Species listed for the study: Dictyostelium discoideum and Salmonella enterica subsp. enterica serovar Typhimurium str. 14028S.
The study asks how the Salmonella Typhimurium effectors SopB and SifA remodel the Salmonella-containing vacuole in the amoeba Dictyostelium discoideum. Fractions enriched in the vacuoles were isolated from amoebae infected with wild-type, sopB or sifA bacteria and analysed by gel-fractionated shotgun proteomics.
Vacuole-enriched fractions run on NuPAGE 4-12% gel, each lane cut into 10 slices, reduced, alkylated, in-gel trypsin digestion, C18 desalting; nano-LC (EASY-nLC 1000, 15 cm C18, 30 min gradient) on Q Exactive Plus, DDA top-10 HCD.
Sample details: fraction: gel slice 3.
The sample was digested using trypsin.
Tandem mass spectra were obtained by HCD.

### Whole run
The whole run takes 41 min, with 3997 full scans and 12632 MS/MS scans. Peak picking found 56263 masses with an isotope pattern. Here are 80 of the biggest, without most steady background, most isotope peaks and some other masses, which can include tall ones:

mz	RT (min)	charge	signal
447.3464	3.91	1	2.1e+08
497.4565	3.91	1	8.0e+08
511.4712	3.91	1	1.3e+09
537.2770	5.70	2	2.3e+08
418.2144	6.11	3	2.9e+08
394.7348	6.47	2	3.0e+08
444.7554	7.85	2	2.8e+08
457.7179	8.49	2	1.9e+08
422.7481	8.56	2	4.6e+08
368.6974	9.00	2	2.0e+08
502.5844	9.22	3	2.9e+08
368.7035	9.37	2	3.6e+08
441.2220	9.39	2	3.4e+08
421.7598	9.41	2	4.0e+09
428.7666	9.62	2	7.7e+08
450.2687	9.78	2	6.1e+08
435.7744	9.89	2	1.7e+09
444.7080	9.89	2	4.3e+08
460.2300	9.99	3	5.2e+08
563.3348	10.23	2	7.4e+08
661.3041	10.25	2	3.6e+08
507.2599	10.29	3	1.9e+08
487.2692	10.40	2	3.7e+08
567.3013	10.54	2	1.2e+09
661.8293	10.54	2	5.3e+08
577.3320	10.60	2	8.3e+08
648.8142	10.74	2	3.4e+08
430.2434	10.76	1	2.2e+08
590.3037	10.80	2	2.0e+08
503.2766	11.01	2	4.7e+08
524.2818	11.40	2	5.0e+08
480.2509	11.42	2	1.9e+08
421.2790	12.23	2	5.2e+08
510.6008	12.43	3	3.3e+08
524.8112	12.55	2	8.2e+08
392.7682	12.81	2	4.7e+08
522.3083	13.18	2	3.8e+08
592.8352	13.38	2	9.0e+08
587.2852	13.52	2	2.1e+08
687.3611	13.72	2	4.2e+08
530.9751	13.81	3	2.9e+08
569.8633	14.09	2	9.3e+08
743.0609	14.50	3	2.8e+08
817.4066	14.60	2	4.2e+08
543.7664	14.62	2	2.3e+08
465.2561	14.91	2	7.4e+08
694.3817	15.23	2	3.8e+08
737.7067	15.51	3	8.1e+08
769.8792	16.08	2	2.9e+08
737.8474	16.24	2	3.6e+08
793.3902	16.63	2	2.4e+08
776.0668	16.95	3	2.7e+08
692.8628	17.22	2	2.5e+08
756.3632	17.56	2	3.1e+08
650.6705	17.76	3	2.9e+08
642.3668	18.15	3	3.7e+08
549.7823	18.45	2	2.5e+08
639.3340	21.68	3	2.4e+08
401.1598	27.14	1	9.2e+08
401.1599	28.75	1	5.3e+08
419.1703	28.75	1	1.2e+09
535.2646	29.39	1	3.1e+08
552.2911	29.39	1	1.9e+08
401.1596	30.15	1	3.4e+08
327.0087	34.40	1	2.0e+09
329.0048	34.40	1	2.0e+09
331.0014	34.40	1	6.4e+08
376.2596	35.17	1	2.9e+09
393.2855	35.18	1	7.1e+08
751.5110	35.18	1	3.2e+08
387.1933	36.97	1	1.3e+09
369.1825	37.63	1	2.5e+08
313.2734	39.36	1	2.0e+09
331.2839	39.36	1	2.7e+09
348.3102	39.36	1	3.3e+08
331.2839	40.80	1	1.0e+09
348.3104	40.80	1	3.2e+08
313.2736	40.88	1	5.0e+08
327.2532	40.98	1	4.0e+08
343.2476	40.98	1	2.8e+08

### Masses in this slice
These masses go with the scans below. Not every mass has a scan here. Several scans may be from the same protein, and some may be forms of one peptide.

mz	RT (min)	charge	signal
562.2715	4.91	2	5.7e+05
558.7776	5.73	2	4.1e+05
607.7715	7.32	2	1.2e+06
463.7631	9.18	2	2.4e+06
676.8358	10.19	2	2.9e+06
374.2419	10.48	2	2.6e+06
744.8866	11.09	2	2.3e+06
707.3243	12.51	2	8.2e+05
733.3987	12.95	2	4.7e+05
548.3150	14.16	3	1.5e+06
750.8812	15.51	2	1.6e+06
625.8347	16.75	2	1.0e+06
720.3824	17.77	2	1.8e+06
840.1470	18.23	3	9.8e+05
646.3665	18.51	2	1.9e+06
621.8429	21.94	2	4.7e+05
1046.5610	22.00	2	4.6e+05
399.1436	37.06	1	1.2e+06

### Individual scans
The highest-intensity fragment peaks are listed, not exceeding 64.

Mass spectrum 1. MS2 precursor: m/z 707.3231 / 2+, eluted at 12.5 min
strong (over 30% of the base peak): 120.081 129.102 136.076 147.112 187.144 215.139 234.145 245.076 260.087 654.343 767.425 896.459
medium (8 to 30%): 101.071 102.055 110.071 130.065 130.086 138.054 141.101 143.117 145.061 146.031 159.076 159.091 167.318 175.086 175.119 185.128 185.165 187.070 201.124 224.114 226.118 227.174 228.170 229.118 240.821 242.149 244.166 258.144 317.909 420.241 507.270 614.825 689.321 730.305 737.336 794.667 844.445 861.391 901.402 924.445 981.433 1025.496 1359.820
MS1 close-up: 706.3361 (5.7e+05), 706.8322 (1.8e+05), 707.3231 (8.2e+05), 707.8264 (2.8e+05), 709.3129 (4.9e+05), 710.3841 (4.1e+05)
Call: SGDEEEIFSSVSK
Certainty: 0.99
Fragment matches:
102.055: imm E
120.081: imm F
129.102: y1-H2O
130.086: y1-NH3
145.061: b2
147.112: y1
234.145: y2
260.087: b3
420.241: y4
507.270: y5
654.343: y6
767.425: y7
896.459: y8
1025.496: y9

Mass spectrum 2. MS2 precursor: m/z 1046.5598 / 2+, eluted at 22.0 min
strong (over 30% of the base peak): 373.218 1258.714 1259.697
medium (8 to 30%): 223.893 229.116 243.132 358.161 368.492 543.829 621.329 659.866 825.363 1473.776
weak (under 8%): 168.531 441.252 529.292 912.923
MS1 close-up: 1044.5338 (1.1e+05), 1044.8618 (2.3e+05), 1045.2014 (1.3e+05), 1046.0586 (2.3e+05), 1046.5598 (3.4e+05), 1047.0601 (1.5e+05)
Call: IDIEFSQPISQVITFPTR picked at isotope +1
Certainty: 0.60
Fragment matches:
229.116: b2
243.132: int. IE
358.161: int. DIE
373.218: y3
621.329: y5
1258.714: y11

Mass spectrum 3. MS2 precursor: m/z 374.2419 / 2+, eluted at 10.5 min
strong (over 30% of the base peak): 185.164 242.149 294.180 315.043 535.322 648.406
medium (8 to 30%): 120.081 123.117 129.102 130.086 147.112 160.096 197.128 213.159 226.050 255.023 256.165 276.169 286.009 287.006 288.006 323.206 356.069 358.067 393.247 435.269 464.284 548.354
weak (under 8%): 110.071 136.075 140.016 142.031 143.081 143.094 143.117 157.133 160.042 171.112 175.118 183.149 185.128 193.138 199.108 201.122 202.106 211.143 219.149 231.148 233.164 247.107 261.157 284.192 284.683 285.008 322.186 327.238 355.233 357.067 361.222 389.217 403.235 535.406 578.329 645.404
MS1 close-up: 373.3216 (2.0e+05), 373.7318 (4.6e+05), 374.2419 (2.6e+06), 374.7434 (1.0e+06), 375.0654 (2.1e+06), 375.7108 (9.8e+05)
Call: VLAAVFK
Certainty: 0.99
Fragment matches:
120.081: imm F
129.102: y1-H2O
130.086: y1-NH3
143.081: int. AA
143.117: int. AV-CO
147.112: y1
157.133: int. LA-CO
171.112: int. AV
185.128: int. LA
185.164: a2
213.159: b2
242.149: int. AAV
256.165: int. LAA
276.169: y2-H2O
284.192: b3
294.180: y2
327.238: a4
355.233: b4
389.217: int. AAVF
393.247: y3
464.284: y4
535.322: y5
648.406: y6

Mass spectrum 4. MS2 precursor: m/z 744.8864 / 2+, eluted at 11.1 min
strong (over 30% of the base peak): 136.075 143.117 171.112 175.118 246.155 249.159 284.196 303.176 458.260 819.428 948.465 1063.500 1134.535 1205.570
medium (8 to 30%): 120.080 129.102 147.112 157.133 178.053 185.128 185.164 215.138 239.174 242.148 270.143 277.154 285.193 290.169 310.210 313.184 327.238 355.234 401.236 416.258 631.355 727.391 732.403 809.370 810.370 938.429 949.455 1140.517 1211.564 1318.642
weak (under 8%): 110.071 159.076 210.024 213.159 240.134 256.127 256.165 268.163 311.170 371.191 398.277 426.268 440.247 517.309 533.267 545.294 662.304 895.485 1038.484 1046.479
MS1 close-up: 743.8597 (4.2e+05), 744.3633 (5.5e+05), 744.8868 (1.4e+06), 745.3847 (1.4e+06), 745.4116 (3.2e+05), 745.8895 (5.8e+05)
Call: GILAADESTNTIGAR
Certainty: 0.99
Fragment matches:
143.117: a2
157.133: int. LA-CO
171.112: b2
175.118: y1
185.128: int. LA
215.138: int. TI
242.148: int. IGA
246.155: y2
256.165: int. LAA
284.196: b3
303.176: y3
327.238: a4
355.234: b4
371.191: int. LAAD
398.277: a5
416.258: y4
426.268: b5
517.309: y5
631.355: y6
732.403: y7
819.428: y8
948.465: y9
1046.479: y10-NH3
1063.500: y10
1134.535: y11
1205.570: y12
1318.642: y13

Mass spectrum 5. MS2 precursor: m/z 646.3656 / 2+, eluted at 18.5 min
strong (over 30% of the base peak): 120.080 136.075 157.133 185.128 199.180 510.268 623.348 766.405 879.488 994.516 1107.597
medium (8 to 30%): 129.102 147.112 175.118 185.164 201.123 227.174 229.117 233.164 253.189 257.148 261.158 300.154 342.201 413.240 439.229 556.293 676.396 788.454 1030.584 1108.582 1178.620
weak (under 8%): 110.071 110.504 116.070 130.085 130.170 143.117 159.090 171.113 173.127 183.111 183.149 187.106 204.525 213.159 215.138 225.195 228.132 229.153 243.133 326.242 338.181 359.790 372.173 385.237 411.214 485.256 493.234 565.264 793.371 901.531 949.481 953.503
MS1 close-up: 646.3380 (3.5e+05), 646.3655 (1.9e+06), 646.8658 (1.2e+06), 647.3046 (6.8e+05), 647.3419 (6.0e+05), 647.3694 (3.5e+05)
Call: LALDLE[Methyl]IATYR
Certainty: 0.75
Alternatives: LALDIE[Methyl]IATYR 0.15
Leucine and isoleucine cannot be told apart here.
Fragment matches for the leading candidate:
136.075: imm Y
157.133: a2
175.118: y1
185.128: b2
201.123: int. LD-CO
229.117: int. LD
229.153: int. LE[Methyl]-CO
257.148: int. LE[Methyl]
300.154: int. ALD
338.181: y2
342.201: int. LDL
372.173: int. DLE[Methyl]
413.240: b4
439.229: y3
485.256: int. LDLE[Methyl]
493.234: y4-NH3
510.268: y4
623.348: y5
766.405: y6
879.488: y7
994.516: y8
1107.597: y9

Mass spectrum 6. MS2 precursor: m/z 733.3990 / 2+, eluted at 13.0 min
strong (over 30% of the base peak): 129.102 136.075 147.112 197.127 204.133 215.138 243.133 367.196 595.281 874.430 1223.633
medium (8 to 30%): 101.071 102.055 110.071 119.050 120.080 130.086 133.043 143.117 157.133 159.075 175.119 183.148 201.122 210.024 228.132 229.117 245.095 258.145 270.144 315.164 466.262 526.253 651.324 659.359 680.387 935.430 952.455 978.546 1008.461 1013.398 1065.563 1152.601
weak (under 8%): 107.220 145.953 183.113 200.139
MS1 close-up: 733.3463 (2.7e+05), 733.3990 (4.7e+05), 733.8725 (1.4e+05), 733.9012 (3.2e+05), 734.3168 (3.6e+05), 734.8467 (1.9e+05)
Call: IEASSGQLTIVYGK
Certainty: 0.95
Fragment matches:
101.071: imm Q
102.055: imm E
129.102: y1-H2O
130.086: y1-NH3
136.075: imm Y
147.112: y1
159.075: int. AS
204.133: y2
215.138: a2
243.133: b2
367.196: y3
466.262: y4
680.387: y6
978.546: y9
1152.601: y11

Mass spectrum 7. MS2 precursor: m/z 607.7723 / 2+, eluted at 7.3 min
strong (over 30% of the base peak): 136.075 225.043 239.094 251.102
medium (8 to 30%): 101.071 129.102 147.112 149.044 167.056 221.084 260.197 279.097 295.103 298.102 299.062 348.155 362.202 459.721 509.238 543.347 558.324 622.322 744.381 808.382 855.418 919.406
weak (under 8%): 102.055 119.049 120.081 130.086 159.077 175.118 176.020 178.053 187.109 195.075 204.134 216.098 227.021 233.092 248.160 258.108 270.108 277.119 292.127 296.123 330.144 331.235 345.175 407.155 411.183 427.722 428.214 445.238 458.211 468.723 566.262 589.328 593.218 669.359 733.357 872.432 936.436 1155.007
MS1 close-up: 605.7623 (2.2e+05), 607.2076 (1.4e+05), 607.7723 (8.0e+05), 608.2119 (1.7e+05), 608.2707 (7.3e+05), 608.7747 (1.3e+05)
Call: DYQE[Carbamidomethyl]LM[Oxidation]NTK
Certainty: 0.90
Fragment matches:
101.071: imm Q
129.102: y1-H2O
130.086: y1-NH3
136.075: imm Y
147.112: y1
216.098: int. NT
248.160: y2
251.102: a2
279.097: b2
292.127: int. YQ
345.175: y3-NH3
362.202: y3
407.155: b3
428.214: int. QE[Carbamidomethyl]L
445.238: y4-CH4SO
459.721: y7-H2O(2+)
468.723: y7(2+)
509.238: y4
558.324: y5-CH4SO
593.218: b4
622.322: y5
744.381: y6-CH4SO
808.382: y6
936.436: y7

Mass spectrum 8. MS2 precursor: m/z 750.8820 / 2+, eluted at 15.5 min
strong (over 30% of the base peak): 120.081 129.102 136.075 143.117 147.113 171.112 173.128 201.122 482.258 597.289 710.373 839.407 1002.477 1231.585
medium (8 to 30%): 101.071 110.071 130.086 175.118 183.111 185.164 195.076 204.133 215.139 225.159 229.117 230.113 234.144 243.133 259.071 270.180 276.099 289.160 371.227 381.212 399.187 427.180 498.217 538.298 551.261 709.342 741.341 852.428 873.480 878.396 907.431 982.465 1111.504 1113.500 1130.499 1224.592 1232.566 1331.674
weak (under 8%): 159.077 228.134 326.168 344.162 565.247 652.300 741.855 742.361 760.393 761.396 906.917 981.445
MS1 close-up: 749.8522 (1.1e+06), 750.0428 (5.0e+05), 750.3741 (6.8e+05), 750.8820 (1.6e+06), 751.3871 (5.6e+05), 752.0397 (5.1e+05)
Call: GIVTQYEIDTFSK
Certainty: 0.99
Fragment matches:
101.071: imm Q
120.081: imm F
129.102: y1-H2O
130.086: y1-NH3
136.075: imm Y
143.117: a2
147.113: y1
171.112: b2
173.128: int. VT-CO
183.111: int. VT-H2O
201.122: int. VT
215.139: int. EI-CO
229.117: int. ID
230.113: int. TQ
234.144: y2
243.133: int. EI
270.180: b3
371.227: b4
381.212: y3
482.258: y4
597.289: y5
710.373: y6
742.361: precursor-NH3(2+)
839.407: y7
1002.477: y8
1113.500: y9-NH3
1231.585: y10

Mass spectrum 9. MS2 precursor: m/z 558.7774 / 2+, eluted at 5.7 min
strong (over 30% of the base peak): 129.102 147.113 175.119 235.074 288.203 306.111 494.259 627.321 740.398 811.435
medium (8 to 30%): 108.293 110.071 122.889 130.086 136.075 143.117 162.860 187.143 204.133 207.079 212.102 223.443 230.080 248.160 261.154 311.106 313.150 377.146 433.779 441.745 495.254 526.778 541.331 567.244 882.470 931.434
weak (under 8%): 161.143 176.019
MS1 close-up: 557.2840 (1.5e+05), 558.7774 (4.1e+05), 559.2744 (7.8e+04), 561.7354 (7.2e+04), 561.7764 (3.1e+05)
Call: M[Oxidation]SAALSHDLR
Certainty: 0.99
Fragment matches:
110.071: imm H
175.119: y1
207.079: a2
235.074: b2
288.203: y2
306.111: b3
313.150: b4-CH4SO
377.146: b4
441.745: y8(2+)
526.778: precursor-CH4SO(2+)
627.321: y5
740.398: y6
811.435: y7
882.470: y8

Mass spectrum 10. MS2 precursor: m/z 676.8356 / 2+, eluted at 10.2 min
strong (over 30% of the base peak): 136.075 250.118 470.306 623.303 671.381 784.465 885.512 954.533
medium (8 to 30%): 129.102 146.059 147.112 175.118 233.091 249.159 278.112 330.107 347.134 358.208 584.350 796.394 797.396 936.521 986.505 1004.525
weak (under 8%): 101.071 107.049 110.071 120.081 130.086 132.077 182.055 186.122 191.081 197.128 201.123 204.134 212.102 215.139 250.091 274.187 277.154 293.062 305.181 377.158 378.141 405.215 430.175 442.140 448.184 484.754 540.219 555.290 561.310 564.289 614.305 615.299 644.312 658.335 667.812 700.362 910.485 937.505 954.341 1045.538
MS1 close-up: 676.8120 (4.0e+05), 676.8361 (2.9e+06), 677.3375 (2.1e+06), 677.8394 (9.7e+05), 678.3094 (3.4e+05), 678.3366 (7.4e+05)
Call: unknown

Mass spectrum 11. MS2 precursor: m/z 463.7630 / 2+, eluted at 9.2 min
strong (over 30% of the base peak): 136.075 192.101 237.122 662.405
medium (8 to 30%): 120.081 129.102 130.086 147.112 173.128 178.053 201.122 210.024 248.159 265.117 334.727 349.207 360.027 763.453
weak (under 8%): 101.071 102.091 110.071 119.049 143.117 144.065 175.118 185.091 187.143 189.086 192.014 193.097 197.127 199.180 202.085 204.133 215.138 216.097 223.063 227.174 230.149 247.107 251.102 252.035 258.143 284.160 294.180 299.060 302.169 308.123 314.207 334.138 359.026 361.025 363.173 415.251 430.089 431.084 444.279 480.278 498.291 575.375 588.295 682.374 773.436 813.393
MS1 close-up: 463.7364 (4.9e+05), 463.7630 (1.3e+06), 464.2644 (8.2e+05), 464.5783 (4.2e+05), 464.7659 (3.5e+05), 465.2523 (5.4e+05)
Call: YTSILTTK
Certainty: 0.99
Fragment matches:
129.102: y1-H2O
130.086: y1-NH3
136.075: imm Y
147.112: y1
173.128: int. SI-CO
187.143: int. LT-CO
189.086: int. TS
197.127: int. LT-H2O
199.180: int. IL-CO
201.122: int. SI
215.138: int. LT
227.174: int. IL
230.149: y2-H2O
237.122: a2
247.107: b2-H2O
248.159: y2
265.117: b2
284.160: int. TSI-H2O
302.169: int. TSI
314.207: int. SIL
334.138: b3-H2O
349.207: y3
415.251: int. TSIL
444.279: y4-H2O
575.375: y5
662.405: y6
763.453: y7

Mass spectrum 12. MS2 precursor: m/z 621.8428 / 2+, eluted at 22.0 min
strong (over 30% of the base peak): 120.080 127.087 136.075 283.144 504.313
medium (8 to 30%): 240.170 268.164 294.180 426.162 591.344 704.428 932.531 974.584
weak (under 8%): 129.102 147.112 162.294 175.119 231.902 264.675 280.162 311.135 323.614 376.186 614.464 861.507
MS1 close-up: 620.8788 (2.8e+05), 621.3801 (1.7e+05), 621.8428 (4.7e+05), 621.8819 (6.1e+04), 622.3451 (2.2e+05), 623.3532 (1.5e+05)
Call: YFDILSPIFK
Certainty: 0.99
Fragment matches:
120.080: imm F
129.102: y1-H2O
136.075: imm Y
147.112: y1
283.144: a2
294.180: y2
311.135: b2
376.186: int. FDI
426.162: b3
504.313: y4
591.344: y5
704.428: y6
932.531: y8

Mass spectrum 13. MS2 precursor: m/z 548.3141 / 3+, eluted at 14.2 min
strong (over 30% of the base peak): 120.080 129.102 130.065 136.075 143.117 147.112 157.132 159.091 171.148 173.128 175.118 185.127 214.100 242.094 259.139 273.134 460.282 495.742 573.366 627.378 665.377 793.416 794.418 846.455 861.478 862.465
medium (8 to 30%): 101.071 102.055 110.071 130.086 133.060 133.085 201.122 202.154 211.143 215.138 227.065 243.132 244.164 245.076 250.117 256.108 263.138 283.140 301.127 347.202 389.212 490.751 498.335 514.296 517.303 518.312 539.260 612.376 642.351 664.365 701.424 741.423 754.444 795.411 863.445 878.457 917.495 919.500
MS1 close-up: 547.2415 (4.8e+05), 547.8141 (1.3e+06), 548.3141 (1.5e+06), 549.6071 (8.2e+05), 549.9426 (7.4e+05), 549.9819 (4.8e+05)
Call: unidentified

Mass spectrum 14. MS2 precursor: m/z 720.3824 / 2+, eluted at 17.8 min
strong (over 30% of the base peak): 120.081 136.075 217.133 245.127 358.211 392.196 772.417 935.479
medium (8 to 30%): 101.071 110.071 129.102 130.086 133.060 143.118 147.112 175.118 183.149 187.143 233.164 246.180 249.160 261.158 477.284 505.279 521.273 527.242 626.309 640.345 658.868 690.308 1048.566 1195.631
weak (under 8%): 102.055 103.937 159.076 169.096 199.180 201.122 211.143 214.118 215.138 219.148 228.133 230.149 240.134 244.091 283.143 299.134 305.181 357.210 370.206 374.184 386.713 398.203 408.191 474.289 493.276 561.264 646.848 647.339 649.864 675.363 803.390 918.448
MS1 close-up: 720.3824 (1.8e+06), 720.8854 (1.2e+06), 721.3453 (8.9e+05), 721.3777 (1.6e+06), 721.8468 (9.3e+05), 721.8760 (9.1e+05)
Call: FPFIYPSNVEVK
Certainty: 0.99
Fragment matches:
102.055: imm E
120.081: imm F
129.102: y1-H2O
130.086: y1-NH3
136.075: imm Y
147.112: y1
214.118: int. NV
217.133: a2
233.164: int. FI-CO
245.127: b2
246.180: y2
261.158: int. FI
299.134: int. PSN
357.210: y3-H2O
358.211: int. PFI
374.184: b3-H2O
386.713: y7(2+)
392.196: b3
398.203: int. PSNV
474.289: y4
477.284: a4
505.279: b4
521.273: int. PFIY
527.242: int. PSNVE
626.309: int. PSNVEV
646.848: y11(2+)
675.363: y6
772.417: y7
918.448: y8-NH3
935.479: y8
1048.566: y9
1195.631: y10

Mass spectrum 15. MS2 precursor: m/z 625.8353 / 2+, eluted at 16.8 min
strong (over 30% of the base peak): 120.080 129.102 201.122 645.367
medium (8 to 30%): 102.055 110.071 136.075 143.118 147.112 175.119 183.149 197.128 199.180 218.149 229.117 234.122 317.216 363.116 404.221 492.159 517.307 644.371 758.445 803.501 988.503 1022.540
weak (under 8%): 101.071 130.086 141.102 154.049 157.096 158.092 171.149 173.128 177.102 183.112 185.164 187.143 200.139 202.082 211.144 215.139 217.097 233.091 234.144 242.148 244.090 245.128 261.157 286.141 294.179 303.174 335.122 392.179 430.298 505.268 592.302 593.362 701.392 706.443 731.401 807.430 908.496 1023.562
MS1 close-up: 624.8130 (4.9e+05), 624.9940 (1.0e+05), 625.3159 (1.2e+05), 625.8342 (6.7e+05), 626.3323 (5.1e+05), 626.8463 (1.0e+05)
Call: DLNSDLYLVAK
Certainty: 0.99
Fragment matches:
129.102: y1-H2O
130.086: y1-NH3
136.075: imm Y
147.112: y1
200.139: y2-H2O
201.122: a2
218.149: y2
229.117: b2
317.216: y3
392.179: int. DLY
430.298: y4
593.362: y5
706.443: y6
908.496: y8
1022.540: y9

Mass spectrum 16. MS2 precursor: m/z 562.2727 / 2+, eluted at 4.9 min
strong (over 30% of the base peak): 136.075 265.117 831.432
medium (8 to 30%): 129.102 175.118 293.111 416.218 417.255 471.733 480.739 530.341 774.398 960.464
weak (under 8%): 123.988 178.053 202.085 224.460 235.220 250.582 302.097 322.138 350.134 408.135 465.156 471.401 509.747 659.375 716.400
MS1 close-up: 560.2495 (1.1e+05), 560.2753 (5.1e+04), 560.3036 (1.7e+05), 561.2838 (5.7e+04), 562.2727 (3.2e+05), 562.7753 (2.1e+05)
Call: YEDE[Carbamidomethyl]INKR
Certainty: 0.50
Alternatives: YED[Carbamidomethyl]EINKR 0.25
The doubt is over which residue is modified.
Fragment matches for the leading candidate:
136.075: imm Y
175.118: y1
265.117: a2
293.111: b2
302.097: int. DE[Carbamidomethyl]
408.135: b3
416.218: y6(2+)
417.255: y3
471.733: y7-H2O(2+)
480.739: y7(2+)
530.341: y4
716.400: y5
831.432: y6
960.464: y7

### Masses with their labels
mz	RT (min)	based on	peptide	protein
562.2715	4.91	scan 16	YEDE[Carbamidomethyl]INKR (uncertain)	KRT1 of Homo sapiens (or a close relative), a contaminant, if the peptide is right
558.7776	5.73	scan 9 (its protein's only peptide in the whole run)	M[Oxidation]SAALSHDLR	rpl26 (rests on one peptide)
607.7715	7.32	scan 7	DYQE[Carbamidomethyl]LM[Oxidation]NTK	KRT1 of Homo sapiens (or a close relative), a contaminant
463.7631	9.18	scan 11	YTSILTTK	nol6
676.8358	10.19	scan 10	unlabelled	-
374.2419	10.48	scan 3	VLAAVFK	fba
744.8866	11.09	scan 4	GILAADESTNTIGAR	fba
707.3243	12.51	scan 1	SGDEEEIFSSVSK	docA
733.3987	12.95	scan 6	IEASSGQLTIVYGK	EGF-like domain-containing protein (Q55CJ5)
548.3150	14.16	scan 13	unlabelled	-
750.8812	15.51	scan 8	GIVTQYEIDTFSK	EGF-like domain-containing protein (Q55CJ5)
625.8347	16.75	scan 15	DLNSDLYLVAK	docA
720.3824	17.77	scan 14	FPFIYPSNVEVK	EGF-like domain-containing protein (Q55CJ5)
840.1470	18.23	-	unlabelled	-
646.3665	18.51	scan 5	LALDLE[Methyl]IATYR (I or L uncertain)	KRT1 of Homo sapiens (or a close relative), a contaminant
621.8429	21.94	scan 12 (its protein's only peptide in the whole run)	YFDILSPIFK	nup93 (rests on one peptide)
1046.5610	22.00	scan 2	IDIEFSQPISQVITFPTR picked at isotope +1 (uncertain)	EGF-like domain-containing protein (Q55CJ5), if the peptide is right
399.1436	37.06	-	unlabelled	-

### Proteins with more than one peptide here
- Scans 1 and 15: 2 peptides of SH3 domain-containing protein (docA, Q54DS6). These scans cover residues 724-734 and 1784-1796 of its 2221 residues.
- Scans 3 and 4: 2 peptides of Fructose-bisphosphate aldolase (fba, Q86A67). These scans cover residues 22-36 and 204-210 of its 357 residues.
- Scans 5 and 7: 2 peptides of Keratin, type II cytoskeletal 1 (KRT1, P04264, Homo sapiens), a common contaminant. These scans cover residues 464-483 of its 644 residues. Scan 16 may belong here too.
- Scans 6, 8 and 14: 3 peptides of EGF-like domain-containing protein (DDB_G0270708, Q55CJ5). These scans cover residues 36-48, 298-309 and 453-466 of its 1076 residues. Scan 2 may belong here too.